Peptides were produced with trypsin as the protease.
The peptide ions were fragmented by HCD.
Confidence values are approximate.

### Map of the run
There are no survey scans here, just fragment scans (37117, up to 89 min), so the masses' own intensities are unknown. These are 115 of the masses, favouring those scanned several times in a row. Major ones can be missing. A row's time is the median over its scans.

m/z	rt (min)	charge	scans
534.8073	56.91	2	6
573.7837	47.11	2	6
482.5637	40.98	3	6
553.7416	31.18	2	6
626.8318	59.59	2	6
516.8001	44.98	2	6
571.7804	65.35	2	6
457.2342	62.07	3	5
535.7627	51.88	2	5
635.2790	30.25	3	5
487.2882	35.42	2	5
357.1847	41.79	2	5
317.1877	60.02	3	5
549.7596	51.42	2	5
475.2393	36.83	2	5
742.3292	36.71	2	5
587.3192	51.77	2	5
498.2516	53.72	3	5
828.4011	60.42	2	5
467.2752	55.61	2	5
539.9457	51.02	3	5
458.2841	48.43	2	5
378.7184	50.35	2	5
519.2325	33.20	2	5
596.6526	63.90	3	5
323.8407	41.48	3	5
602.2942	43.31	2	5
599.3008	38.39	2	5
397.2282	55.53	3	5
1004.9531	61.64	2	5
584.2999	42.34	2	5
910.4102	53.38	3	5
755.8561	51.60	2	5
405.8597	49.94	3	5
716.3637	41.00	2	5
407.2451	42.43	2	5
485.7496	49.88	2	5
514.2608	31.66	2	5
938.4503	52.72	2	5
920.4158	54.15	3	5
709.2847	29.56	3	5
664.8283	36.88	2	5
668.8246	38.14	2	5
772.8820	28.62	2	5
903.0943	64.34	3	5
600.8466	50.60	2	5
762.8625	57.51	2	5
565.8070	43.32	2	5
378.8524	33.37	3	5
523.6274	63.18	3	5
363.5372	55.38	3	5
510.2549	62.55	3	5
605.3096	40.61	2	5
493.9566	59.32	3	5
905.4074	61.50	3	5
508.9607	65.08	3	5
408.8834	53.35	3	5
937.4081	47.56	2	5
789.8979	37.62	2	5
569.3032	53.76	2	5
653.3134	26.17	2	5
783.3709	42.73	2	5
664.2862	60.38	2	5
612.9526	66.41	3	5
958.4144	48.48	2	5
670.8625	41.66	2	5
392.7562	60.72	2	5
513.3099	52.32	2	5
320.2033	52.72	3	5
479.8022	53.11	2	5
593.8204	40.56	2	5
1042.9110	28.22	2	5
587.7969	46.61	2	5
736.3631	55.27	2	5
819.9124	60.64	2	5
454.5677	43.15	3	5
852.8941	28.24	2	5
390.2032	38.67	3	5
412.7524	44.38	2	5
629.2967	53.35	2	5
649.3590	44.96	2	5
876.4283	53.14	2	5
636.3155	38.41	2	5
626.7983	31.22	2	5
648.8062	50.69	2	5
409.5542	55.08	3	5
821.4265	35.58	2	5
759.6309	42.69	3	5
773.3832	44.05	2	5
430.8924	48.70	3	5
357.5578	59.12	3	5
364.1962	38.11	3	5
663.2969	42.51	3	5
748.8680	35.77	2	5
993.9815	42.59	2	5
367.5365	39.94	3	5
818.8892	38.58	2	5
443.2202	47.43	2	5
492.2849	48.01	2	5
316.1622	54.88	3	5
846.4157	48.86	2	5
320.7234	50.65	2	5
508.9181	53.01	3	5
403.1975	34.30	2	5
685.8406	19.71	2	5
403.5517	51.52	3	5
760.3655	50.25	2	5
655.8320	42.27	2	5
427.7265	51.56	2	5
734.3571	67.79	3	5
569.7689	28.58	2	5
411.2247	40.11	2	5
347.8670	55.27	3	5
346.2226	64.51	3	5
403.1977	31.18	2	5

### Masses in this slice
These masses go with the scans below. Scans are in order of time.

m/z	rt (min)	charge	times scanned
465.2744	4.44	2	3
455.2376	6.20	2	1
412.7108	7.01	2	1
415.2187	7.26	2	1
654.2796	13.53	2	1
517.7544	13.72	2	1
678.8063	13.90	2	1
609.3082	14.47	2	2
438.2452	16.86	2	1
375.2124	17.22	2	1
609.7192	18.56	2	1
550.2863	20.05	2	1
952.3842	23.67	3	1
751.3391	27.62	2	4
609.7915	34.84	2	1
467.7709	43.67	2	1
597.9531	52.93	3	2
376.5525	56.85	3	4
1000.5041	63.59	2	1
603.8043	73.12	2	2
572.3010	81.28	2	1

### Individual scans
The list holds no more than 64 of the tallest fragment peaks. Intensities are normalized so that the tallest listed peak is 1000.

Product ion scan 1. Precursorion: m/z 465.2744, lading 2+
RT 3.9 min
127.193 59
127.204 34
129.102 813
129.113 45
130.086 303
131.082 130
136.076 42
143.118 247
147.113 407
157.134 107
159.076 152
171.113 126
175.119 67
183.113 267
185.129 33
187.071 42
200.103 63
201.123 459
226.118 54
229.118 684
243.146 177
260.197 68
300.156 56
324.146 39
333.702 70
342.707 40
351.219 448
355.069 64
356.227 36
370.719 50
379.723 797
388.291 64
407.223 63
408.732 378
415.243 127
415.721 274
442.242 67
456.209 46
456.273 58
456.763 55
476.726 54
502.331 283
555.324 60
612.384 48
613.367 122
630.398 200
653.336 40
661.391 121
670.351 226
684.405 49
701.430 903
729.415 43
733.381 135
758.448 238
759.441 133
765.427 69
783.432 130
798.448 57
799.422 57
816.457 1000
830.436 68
Fragment annotation: 129.10 y1-H2O; 130.09 y1-NH3; 147.11 y1; 159.08 int DA-CO; 187.07 int DA; 200.10 int AQ; 201.12 a2; 229.12 b2; 243.15 int NK; 260.20 y2; 300.16 b3; 342.71 y6-NH3++; 351.22 y6++; 356.23 int NKL; 388.29 y3; 408.73 y7++; 442.24 int AQNK; 456.27 prec-H2O++; 456.76 prec-NH3++; 502.33 y4; 613.37 y5-NH3; 630.40 y5; 670.35 b6; 684.41 y6-NH3; 701.43 y6; 765.43 b7-H2O; 783.43 b7; 798.45 y7-H2O; 816.46 y7
Candidates, best first:
  LDAQNKLK (almost certain)

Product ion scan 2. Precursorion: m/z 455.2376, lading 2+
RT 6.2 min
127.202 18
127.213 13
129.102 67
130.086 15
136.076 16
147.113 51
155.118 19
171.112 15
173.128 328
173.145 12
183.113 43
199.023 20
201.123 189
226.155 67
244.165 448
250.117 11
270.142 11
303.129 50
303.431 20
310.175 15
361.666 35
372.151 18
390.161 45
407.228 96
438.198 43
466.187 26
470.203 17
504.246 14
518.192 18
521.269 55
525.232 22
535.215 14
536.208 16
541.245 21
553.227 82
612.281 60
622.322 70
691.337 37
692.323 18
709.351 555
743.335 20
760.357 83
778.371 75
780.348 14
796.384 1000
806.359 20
Fragment annotation: 129.10 y1-H2O; 130.09 y1-NH3; 136.08 imm(Y); 147.11 y1; 173.13 a2; 183.11 b2-H2O; 201.12 b2; 226.16 y2-H2O; 244.17 y2; 270.14 b3-H2O; 303.13 int STN; 390.16 int SSTN; 407.23 y3; 504.25 y4-NH3; 521.27 y4; 622.32 y5; 691.34 y6-H2O; 692.32 y6-NH3; 709.35 y6; 778.37 y7-H2O; 796.38 y7
Candidates, best first:
  ISSTNYPK (almost certain)

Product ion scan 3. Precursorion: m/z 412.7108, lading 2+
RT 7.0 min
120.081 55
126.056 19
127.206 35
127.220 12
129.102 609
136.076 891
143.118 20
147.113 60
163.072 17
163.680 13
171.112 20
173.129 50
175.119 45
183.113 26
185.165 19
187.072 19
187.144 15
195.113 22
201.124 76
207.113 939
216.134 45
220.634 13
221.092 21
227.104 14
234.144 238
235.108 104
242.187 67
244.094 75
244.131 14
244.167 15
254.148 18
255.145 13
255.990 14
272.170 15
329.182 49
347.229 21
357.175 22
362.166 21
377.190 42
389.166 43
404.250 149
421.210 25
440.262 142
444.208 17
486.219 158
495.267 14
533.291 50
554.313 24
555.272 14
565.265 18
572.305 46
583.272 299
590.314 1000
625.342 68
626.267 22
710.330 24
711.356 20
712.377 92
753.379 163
Fragment annotation: 129.10 y1-H2O; 136.08 imm(Y); 143.12 int GL-CO; 147.11 y1; 171.11 int GL; 173.13 int LS-CO; 183.11 int LS-H2O; 187.07 int GE; 201.12 int LS; 207.11 a2; 216.13 y2-H2O; 221.09 int YG; 234.14 y2; 235.11 b2; 244.09 int GEG; 347.23 y3; 357.18 int GEGL; 377.19 y7++; 404.25 y4; 533.29 y5; 572.31 y6-H2O; 590.31 y6; 753.38 y7
Candidates, best first:
  AYGEGLSK (almost certain)

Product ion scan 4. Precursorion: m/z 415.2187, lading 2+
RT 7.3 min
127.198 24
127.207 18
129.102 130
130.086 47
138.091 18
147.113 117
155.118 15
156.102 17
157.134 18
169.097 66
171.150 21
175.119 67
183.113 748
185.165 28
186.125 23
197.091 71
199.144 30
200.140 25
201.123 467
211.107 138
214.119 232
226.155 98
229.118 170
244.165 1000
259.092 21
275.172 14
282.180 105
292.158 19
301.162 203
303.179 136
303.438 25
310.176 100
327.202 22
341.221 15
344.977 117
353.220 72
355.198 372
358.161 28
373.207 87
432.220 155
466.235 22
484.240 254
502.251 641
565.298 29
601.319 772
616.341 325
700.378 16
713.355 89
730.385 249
Fragment annotation: 129.10 y1-H2O; 130.09 y1-NH3; 147.11 y1; 171.15 int VV-CO; 199.14 int VV; 201.12 a2; 211.11 b2-H2O; 226.16 y2-H2O; 229.12 b2; 244.17 y2; 259.09 int EE; 292.16 y5-H2O++; 301.16 y5++; 310.18 b3-H2O; 355.20 y3-H2O; 358.16 int VEE; 373.21 y3; 484.24 y4-H2O; 502.25 y4; 601.32 y5
Candidates, best first:
  EVVEEPK (almost certain)

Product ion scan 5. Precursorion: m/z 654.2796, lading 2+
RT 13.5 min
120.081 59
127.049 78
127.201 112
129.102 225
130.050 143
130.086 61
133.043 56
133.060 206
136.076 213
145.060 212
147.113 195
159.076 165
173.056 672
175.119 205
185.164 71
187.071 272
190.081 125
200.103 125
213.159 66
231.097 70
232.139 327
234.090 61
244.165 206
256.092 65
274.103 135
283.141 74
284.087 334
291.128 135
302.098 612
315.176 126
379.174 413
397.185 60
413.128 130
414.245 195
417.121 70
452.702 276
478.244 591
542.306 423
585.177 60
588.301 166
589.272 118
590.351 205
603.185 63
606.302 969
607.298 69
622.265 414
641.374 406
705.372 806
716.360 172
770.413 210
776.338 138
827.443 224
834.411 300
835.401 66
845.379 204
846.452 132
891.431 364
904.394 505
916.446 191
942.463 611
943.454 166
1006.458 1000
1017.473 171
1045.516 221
Fragment annotation: 145.06 a2; 159.08 int GE-CO; 173.06 b2; 175.12 y1; 187.07 int GE; 232.14 y2; 274.10 a3; 284.09 b3-H2O; 302.10 b3; 315.18 y3-CH4SO; 379.17 y3; 414.25 y4-CH4SO; 417.12 b4; 478.24 y4; 542.31 y5-CH4SO; 585.18 b6-H2O; 589.27 y5-NH3; 603.19 b6; 606.30 y5; 641.37 y6-CH4SO; 705.37 y6; 770.41 y7-CH4SO; 834.41 y7; 891.43 y8; 942.46 y9-CH4SO; 1006.46 y9
Candidates, best first:
  DGEN(deam)GEVQVM(ox)GR (almost certain)

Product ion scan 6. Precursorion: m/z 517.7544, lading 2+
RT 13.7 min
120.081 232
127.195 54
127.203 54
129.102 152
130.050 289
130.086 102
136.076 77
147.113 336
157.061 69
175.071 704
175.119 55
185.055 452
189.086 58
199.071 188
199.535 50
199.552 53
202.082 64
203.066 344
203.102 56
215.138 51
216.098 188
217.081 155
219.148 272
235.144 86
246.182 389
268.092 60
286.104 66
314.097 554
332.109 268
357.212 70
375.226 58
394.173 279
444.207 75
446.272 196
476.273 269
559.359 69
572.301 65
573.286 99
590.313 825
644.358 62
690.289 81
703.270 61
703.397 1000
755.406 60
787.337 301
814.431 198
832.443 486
Fragment annotation: 129.10 y1-H2O; 130.09 y1-NH3; 147.11 y1; 175.07 a2; 185.06 b2-H2O; 189.09 int SE-CO; 199.07 int SE-H2O; 203.07 b2; 216.10 int NT; 217.08 int SE; 246.18 y2; 314.10 b3-H2O; 332.11 b3; 357.21 y3-H2O; 375.23 y3; 444.21 int SELN; 476.27 y4; 572.30 y5-H2O; 573.29 y5-NH3; 590.31 y5; 703.40 y6; 814.43 y7-H2O; 832.44 y7
Candidates, best first:
  DSELNTEVK (almost certain)

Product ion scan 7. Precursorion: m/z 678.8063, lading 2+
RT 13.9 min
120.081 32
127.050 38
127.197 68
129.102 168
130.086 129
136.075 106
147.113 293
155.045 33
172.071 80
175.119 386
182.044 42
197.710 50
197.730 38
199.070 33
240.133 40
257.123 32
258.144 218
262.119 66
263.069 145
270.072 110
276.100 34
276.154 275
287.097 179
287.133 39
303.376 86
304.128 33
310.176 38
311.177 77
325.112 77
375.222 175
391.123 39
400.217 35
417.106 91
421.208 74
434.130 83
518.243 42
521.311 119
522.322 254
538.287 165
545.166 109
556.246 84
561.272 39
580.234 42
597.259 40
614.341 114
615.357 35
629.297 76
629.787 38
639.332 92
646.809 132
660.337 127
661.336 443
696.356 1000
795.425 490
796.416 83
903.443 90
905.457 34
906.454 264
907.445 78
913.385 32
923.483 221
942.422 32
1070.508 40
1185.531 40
Fragment annotation: 129.10 y1-H2O; 130.09 y1-NH3; 136.08 imm(Y); 147.11 y1; 155.05 b2-NH3; 172.07 b2; 258.14 y2-H2O; 263.07 int DM(ox); 270.07 b3-NH3; 276.10 int M(ox)Q; 276.15 y2; 287.10 b3; 375.22 y3; 417.11 b4-NH3; 421.21 int VGTY; 434.13 b4; 538.29 y4; 545.17 b5-NH3; 597.26 b6-CH4SO; 639.33 y5; 646.81 prec-CH4SO++; 696.36 y6; 795.43 y7; 905.46 y8-H2O; 906.45 y8-NH3; 923.48 y8; 1070.51 y9; 1185.53 y10
Candidates, best first:
  GNDM(ox)QVGTYVEK (almost certain)

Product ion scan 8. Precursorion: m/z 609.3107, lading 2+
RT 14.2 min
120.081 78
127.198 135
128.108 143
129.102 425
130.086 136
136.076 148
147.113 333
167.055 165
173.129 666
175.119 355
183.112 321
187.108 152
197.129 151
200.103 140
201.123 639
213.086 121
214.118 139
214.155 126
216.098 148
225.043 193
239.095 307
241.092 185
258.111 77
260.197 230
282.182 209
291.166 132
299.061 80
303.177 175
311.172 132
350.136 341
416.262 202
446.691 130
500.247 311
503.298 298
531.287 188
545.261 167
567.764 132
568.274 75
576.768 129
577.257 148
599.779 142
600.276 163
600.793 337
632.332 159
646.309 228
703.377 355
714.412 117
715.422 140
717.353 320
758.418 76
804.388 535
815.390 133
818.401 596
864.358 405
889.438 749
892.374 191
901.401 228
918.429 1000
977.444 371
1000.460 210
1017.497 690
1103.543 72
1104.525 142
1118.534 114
Fragment annotation: 173.13 a2; 175.12 y1; 183.11 b2-H2O; 200.10 int QA; 201.12 b2; 216.10 int SQ; 303.18 y2; 311.17 b3-H2O; 416.26 y3; 500.25 y9-H2O++; 503.30 y4; 568.27 b6-H2O; 600.79 prec-NH3++; 632.33 y5; 703.38 y6; 818.40 y7; 889.44 y8; 1000.46 y9-NH3; 1017.50 y9; 1104.53 y10
Candidates, best first:
  LSQADAESIQR (almost certain)

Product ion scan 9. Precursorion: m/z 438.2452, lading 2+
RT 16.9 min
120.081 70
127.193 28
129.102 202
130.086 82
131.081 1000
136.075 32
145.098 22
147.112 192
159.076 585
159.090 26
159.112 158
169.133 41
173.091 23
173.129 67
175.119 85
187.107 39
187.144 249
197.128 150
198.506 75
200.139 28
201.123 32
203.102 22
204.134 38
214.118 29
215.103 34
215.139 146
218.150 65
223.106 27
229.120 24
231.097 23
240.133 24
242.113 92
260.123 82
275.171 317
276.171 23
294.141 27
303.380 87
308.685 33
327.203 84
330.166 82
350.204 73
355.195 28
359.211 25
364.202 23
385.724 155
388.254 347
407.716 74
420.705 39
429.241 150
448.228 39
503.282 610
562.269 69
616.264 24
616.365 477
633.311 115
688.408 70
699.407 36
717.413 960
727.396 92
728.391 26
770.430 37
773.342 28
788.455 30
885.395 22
Fragment annotation: 129.10 y1-H2O; 130.09 y1-NH3; 131.08 a2; 145.10 int AT-CO; 147.11 y1; 159.08 b2; 173.09 int AT; 187.14 int TL-CO; 197.13 int TL-H2O; 200.14 y2-H2O; 201.12 y2-NH3; 215.14 int TL; 218.15 y2; 229.12 int LD; 242.11 b3-H2O; 260.12 b3; 275.17 y3; 308.69 y6++; 330.17 int TLD; 350.20 y7-H2O++; 355.20 b4-H2O; 359.21 y7++; 385.72 y8-H2O++; 388.25 y4; 429.24 prec-H2O++; 503.28 y5; 616.37 y6; 699.41 y7-H2O; 717.41 y7; 788.46 y8
Candidates, best first:
  SATLDIGAK (almost certain)

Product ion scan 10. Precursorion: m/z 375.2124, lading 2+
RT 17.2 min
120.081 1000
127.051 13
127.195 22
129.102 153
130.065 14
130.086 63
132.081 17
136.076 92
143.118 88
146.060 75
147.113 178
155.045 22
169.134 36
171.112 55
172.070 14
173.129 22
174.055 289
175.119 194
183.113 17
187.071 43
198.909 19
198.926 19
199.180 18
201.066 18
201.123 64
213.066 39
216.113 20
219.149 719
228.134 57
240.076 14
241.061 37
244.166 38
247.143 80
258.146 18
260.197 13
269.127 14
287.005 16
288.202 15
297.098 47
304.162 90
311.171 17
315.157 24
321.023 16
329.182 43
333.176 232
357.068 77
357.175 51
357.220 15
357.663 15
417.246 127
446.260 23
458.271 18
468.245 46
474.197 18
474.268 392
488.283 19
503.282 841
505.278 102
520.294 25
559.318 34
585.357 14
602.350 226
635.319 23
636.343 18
Fragment annotation: 120.08 imm(F); 129.10 y1-H2O; 130.09 y1-NH3; 143.12 int GI-CO; 147.11 y1; 171.11 int GI; 187.07 int GE; 219.15 a2; 228.13 int GIG; 247.14 b2; 258.15 y2-H2O; 304.16 b3; 333.18 y3; 357.18 int GIGE; 417.25 b4; 446.26 y4; 474.27 b5; 503.28 y5; 602.35 y6
Candidates, best first:
  FVGIGEK (almost certain)

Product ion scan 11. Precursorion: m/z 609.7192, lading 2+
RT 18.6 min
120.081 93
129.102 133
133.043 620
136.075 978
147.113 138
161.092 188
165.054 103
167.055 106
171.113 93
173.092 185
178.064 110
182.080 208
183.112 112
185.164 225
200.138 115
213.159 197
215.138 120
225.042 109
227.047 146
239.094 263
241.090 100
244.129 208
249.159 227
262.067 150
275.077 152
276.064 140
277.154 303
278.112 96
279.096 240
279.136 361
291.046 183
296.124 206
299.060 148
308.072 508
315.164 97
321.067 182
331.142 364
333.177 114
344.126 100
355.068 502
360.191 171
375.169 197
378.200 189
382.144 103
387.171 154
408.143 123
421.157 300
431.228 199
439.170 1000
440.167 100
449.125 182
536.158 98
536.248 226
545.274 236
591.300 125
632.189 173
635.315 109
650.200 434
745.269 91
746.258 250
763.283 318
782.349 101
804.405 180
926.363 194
Fragment annotation: 133.04 a1; 136.08 imm(Y); 182.08 y1; 278.11 y2-H2O; 279.10 y2-NH3; 296.12 y2; 315.16 int SNL; 321.07 b2; 449.13 b3; 536.16 b4; 632.19 b5-H2O; 650.20 b5; 745.27 b6-H2O; 746.26 b6-NH3; 763.28 b6
Candidates, best first:
  C(cam)C(cam)QSNLC(cam)NY (almost certain)

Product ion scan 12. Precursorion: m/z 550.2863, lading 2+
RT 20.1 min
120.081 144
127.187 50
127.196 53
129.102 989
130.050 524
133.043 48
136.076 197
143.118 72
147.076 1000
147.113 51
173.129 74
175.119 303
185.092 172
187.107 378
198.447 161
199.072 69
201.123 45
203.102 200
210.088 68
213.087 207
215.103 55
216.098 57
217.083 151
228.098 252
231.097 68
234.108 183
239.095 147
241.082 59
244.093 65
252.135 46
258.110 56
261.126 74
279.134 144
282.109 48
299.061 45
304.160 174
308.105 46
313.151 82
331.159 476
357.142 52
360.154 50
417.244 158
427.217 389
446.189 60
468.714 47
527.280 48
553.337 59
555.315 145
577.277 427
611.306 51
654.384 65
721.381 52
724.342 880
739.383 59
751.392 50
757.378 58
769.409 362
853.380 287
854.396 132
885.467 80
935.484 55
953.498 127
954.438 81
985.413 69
Fragment annotation: 130.05 y1-NH3; 147.08 y1; 187.11 a2; 215.10 b2; 216.10 y2-H2O; 217.08 y2-NH3; 234.11 y2; 313.15 y3-H2O; 331.16 y3; 427.22 int PITD; 446.19 y4; 553.34 b5; 611.31 int PITDPS; 654.38 b6; 751.39 b7-H2O; 757.38 y7; 769.41 b7; 885.47 y8; 935.48 b9-H2O; 953.50 b9
Candidates, best first:
  DVKPITDPSQ (almost certain)

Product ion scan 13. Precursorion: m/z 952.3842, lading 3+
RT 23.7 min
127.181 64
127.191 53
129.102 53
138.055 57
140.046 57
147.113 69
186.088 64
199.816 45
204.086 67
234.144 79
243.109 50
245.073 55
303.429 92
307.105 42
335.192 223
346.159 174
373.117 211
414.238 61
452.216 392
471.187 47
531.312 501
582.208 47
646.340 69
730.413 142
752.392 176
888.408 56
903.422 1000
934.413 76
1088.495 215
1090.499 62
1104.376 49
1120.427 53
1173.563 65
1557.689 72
Fragment annotation: 129.10 y1-H2O; 147.11 y1; 186.09 b2; 234.14 y2; 243.11 int NQ; 335.19 y3; 373.12 int PC(cam)D; 452.22 y8++; 471.19 b5-NH3; 531.31 y5; 646.34 y6; 903.42 y8; 1088.50 y10; 1120.43 b10
Candidates, best first:
  ANSNTEC(cam)EDVNEC(cam)NQGQPC(cam)DPVTSK selected as M+2 (about even)
  ANSNTEC(cam)EDVNEC(cam)N(deam)QGQPC(cam)DPVTSK selected as M+1 (less likely)
  ANSNTEC(cam)EDVN(deam)EC(cam)NQGQPC(cam)DPVTSK selected as M+1 (less likely)
  ANSN(deam)TEC(cam)EDVNEC(cam)NQGQPC(cam)DPVTSK selected as M+1 (less likely)
A deamidated peptide is hard to tell from a heavier isotope of the unmodified one.

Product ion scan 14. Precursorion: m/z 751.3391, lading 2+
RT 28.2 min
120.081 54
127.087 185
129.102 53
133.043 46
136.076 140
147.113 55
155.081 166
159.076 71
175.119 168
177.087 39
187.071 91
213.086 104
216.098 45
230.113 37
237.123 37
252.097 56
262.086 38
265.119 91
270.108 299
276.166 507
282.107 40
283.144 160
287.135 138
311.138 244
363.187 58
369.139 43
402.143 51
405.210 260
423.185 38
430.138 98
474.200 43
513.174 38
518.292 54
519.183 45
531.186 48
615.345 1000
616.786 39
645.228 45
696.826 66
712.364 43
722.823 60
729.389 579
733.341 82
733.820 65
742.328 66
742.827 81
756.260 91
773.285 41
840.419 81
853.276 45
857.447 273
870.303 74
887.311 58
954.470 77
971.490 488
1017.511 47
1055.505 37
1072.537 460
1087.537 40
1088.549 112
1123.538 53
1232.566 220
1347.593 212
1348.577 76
Fragment annotation: 127.09 a2; 133.04 imm(C(cam)); 155.08 b2; 175.12 y1; 213.09 int PD; 216.10 int TN; 252.10 b3-H2O; 262.09 int C(cam)T; 270.11 b3; 276.17 y2; 402.14 a4; 405.21 y3; 430.14 b4; 513.17 b5-H2O; 518.29 y4; 531.19 b5; 615.35 y5; 616.79 y10++; 645.23 b6; 712.36 y6-NH3; 722.82 y12++; 729.39 y6; 742.33 prec-H2O++; 742.83 prec-NH3++; 756.26 b7-NH3; 773.29 b7; 840.42 y7-NH3; 857.45 y7; 870.30 b8-NH3; 954.47 y8-NH3; 971.49 y8; 1055.51 y9-NH3; 1072.54 y9; 1232.57 y10; 1347.59 y11
Candidates, best first:
  GPDC(cam)TNQNPLETR (almost certain)

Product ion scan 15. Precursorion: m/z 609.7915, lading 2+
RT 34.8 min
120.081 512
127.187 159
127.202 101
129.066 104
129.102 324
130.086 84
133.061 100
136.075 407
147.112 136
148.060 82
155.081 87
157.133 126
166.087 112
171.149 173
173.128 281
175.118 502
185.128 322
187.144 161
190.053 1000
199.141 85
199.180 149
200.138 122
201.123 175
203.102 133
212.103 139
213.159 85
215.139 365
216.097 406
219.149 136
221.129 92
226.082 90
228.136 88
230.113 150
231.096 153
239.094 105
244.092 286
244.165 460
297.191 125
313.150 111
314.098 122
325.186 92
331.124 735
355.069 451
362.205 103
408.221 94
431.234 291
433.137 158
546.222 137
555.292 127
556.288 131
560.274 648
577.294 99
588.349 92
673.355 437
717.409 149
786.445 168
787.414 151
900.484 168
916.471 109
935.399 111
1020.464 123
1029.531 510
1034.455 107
Fragment annotation: 175.12 y1; 190.05 b1; 431.23 y3; 433.14 b3; 546.22 b4; 560.27 y4; 673.36 y5; 786.45 y6; 900.48 y7; 1029.53 y8
Candidates, best first:
  (ac)-M(ox)ENLLEQQR (almost certain)

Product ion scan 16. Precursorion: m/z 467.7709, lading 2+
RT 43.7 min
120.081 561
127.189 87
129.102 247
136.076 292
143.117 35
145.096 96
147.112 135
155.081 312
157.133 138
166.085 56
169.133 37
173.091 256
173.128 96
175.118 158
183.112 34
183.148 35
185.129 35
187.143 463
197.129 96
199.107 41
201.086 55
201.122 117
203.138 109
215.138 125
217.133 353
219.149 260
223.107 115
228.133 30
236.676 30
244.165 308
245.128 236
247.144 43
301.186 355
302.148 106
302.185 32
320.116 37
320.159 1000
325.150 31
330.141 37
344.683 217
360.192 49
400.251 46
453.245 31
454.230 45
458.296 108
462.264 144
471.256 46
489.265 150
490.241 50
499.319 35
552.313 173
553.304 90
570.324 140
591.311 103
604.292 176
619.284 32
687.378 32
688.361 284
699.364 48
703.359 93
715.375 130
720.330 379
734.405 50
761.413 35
Fragment annotation: none
Candidates, best first: unidentified

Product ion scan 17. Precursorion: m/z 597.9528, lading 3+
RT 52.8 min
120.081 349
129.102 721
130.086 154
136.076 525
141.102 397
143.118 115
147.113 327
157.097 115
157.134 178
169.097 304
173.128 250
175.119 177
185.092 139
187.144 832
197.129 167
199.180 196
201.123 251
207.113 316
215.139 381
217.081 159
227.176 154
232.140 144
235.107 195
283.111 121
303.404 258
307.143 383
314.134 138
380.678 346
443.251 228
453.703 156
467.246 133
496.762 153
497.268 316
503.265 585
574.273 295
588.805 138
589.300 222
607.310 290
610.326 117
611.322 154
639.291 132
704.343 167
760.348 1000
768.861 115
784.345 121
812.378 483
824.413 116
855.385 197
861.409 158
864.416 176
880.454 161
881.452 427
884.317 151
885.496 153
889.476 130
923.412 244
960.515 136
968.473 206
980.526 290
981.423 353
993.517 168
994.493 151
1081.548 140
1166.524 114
Fragment annotation: 129.10 y1-H2O; 130.09 y1-NH3; 136.08 imm(Y); 141.10 a2; 147.11 y1; 169.10 b2; 307.14 y2; 314.13 int PSE; 380.68 y6++; 503.27 y4; 574.27 y14+++; 639.29 y10-NH3++; 704.34 y11++; 760.35 y6; 768.86 y12++; 812.38 y13++; 923.41 y7; 1166.52 y9
Candidates, best first:
  APSEIQDKYPC(cam)PVC(cam)K (almost certain)

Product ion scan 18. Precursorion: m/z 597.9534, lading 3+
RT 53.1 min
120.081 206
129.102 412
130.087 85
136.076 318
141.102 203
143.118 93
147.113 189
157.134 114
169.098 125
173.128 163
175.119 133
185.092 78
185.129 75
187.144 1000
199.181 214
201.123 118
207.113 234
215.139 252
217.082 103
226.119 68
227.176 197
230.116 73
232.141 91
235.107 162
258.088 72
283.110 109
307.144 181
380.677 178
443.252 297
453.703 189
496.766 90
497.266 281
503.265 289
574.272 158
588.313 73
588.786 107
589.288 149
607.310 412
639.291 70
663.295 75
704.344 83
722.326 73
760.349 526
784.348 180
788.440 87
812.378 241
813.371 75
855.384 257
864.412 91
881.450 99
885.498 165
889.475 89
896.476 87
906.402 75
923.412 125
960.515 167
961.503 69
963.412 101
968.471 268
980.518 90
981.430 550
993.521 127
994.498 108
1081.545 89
The same precursor as scan 17 and at about the same time. Shared peaks include that scan's y2, y4, y6, y6++, y7, y11++, y13++ and y14+++.
Fragment annotation: 129.10 y1-H2O; 130.09 y1-NH3; 136.08 imm(Y); 141.10 a2; 147.11 y1; 169.10 b2; 307.14 y2; 380.68 y6++; 503.27 y4; 574.27 y14+++; 639.29 y10-NH3++; 663.30 y5; 704.34 y11++; 760.35 y6; 812.38 y13++; 923.41 y7
Candidates, best first:
  APSEIQDKYPC(cam)PVC(cam)K (almost certain)

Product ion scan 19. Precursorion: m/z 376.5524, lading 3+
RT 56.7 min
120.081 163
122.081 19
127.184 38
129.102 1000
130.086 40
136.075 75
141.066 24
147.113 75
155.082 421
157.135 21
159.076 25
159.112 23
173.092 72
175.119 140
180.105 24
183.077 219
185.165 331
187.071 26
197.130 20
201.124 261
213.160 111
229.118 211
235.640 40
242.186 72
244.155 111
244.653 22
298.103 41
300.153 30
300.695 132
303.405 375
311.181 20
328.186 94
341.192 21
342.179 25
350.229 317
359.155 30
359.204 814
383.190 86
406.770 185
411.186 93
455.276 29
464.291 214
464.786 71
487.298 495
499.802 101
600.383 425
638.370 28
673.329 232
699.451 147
Fragment annotation: 159.08 int AD-CO; 173.09 a2; 175.12 y1; 180.11 y3++; 183.08 b2-H2O; 185.17 int LV-CO; 187.07 int AD; 201.12 int DL-CO; 213.16 int LV; 229.12 int DL; 235.64 y4-NH3++; 242.19 int IK; 244.16 y4++; 298.10 b3-H2O; 300.15 int ADL; 300.70 y5++; 328.19 int DLV; 341.19 y3-H2O; 342.18 y3-NH3; 350.23 y6++; 359.20 y3; 406.77 y7++; 411.19 b4-H2O; 455.28 y8-H2O++; 487.30 y4; 499.80 y9++; 600.38 y5; 699.45 y6
Candidates, best first:
  EADLVIKPSR (almost certain)

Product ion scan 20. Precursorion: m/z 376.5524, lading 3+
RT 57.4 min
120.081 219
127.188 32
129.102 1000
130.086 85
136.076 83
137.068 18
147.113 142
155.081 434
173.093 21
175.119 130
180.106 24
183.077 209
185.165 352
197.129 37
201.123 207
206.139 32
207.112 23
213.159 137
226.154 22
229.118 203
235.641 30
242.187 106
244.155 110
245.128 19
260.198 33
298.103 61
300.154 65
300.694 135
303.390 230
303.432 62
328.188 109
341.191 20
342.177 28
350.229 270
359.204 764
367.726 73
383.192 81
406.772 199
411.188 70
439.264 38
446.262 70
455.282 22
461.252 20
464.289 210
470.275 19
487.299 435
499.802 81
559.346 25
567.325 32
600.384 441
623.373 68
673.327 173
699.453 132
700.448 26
The same precursor as scan 19. Recurring here: scan 19's y4, y4++, y5, y5++, y6, y6++, y7++ and y9++.
Fragment annotation: 173.09 a2; 175.12 y1; 180.11 y3++; 183.08 b2-H2O; 185.17 int LV-CO; 201.12 int DL-CO; 213.16 int LV; 226.15 int KP; 229.12 int DL; 235.64 y4-NH3++; 242.19 int IK; 244.16 y4++; 245.13 y2-NH3; 298.10 b3-H2O; 300.15 int ADL; 300.69 y5++; 328.19 int DLV; 341.19 y3-H2O; 342.18 y3-NH3; 350.23 y6++; 359.20 y3; 406.77 y7++; 411.19 b4-H2O; 455.28 y8-H2O++; 464.29 y8++; 470.28 y4-NH3; 487.30 y4; 499.80 y9++; 600.38 y5; 699.45 y6
Candidates, best first:
  EADLVIKPSR (almost certain)

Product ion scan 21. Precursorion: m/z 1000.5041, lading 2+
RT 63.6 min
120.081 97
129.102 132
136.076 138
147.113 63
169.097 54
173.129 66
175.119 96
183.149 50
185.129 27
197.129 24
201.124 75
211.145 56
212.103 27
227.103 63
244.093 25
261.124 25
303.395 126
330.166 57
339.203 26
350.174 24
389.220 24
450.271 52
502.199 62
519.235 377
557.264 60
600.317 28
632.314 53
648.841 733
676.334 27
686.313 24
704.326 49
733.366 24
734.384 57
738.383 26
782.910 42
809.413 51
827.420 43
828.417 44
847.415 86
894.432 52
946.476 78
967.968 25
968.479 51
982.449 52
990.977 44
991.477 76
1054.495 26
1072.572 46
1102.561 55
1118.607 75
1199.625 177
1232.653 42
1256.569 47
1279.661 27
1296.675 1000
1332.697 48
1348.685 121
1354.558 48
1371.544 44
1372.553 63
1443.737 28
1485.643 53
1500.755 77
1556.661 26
Fragment annotation: 120.08 imm(F); 175.12 y1; 183.15 int IP-CO; 185.13 b2; 211.15 int IP; 244.09 int DAG; 450.27 int PPGVV; 502.20 y4-NH3; 519.24 y4; 557.26 b6; 600.32 y11++; 632.31 y5; 648.84 y12++; 676.33 a7; 686.31 b7-H2O; 704.33 b7; 733.37 y6; 847.42 y7; 946.48 y8; 1102.56 y10; 1199.63 y11; 1279.66 y12-NH3; 1296.68 y12; 1443.74 y13; 1500.76 y14
Candidates, best first:
  LAEDAGFPPGVVNTIPC(cam)SR (almost certain)

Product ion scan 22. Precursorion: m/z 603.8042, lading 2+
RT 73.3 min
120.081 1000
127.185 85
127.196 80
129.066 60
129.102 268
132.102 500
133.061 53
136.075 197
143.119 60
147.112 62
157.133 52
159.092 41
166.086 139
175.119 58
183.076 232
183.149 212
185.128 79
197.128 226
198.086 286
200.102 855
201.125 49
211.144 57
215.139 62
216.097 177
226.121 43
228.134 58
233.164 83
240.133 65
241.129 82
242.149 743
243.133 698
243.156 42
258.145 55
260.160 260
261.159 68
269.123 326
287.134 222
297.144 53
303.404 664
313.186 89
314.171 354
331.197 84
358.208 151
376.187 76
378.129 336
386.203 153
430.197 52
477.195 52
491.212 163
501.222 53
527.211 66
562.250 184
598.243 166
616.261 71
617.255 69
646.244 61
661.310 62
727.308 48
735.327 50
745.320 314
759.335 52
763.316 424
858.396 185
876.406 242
Fragment annotation: 120.08 imm(F); 129.07 b2; 132.10 y1; 157.13 int IA-CO; 185.13 int IA; 198.09 b3-H2O; 200.10 int AQ; 216.10 b3; 233.16 int FI-CO; 240.13 int SAV-H2O; 242.15 y2-H2O; 243.13 y2-NH3; 258.15 int SAV; 260.16 y2; 261.16 int FI; 269.12 b4-H2O; 287.13 b4; 313.19 y3-H2O; 314.17 y3-NH3; 331.20 y3; 358.21 a5; 376.19 int DFI; 378.13 int DDF; 386.20 b5; 477.20 int VDDF; 491.21 int DDFI; 598.24 b7-H2O; 616.26 b7; 745.32 b8-H2O; 858.40 b9-H2O; 876.41 b9
Candidates, best first:
  AGSAVDDFIAQL (almost certain)

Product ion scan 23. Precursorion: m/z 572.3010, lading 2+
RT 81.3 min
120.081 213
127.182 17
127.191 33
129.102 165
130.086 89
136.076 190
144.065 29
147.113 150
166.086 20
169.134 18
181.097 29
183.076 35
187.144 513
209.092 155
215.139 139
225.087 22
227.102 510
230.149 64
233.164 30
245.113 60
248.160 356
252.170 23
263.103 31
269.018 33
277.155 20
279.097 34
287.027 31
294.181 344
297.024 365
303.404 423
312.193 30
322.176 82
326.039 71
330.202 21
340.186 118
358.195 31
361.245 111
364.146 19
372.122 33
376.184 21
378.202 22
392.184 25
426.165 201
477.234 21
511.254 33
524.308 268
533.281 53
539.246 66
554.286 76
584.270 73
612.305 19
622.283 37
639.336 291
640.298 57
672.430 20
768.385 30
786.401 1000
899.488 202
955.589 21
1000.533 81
Fragment annotation: 120.08 imm(F); 129.10 y1-H2O; 130.09 y1-NH3; 136.08 imm(Y); 144.07 b1; 147.11 y1; 187.14 int TL-CO; 215.14 int TL; 227.10 b2-H2O; 230.15 y2-H2O; 245.11 b2; 248.16 y2; 263.10 int FD; 277.16 int YL; 279.10 int DY; 330.20 a3; 340.19 b3-H2O; 358.20 b3; 361.25 y3; 376.18 int LFD; 378.20 int YLT; 392.18 int DYL; 426.17 int FDY; 477.23 int TLFD; 524.31 y4; 539.25 int LFDY; 639.34 y5; 768.39 y6-H2O; 786.40 y6; 899.49 y7; 1000.53 y8
Candidates, best first:
  (ac)-TTLFDYLTK (almost certain)

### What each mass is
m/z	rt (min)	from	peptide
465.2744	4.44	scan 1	LDAQNKLK
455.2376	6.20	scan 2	ISSTNYPK
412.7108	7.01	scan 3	AYGEGLSK
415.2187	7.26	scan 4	EVVEEPK
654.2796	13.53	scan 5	DGEN(deam)GEVQVM(ox)GR
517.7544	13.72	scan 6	DSELNTEVK
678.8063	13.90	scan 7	GNDM(ox)QVGTYVEK
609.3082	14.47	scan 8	LSQADAESIQR
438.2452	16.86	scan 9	SATLDIGAK
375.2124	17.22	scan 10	FVGIGEK
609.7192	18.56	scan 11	C(cam)C(cam)QSNLC(cam)NY
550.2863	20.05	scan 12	DVKPITDPSQ
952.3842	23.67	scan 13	ANSNTEC(cam)EDVNEC(cam)NQGQPC(cam)DPVTSK selected as M+2 (uncertain)
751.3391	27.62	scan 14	GPDC(cam)TNQNPLETR
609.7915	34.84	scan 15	(ac)-M(ox)ENLLEQQR
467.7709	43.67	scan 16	unknown
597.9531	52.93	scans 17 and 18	APSEIQDKYPC(cam)PVC(cam)K
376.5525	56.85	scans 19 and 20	EADLVIKPSR
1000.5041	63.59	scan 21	LAEDAGFPPGVVNTIPC(cam)SR
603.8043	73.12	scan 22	AGSAVDDFIAQL
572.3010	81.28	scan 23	(ac)-TTLFDYLTK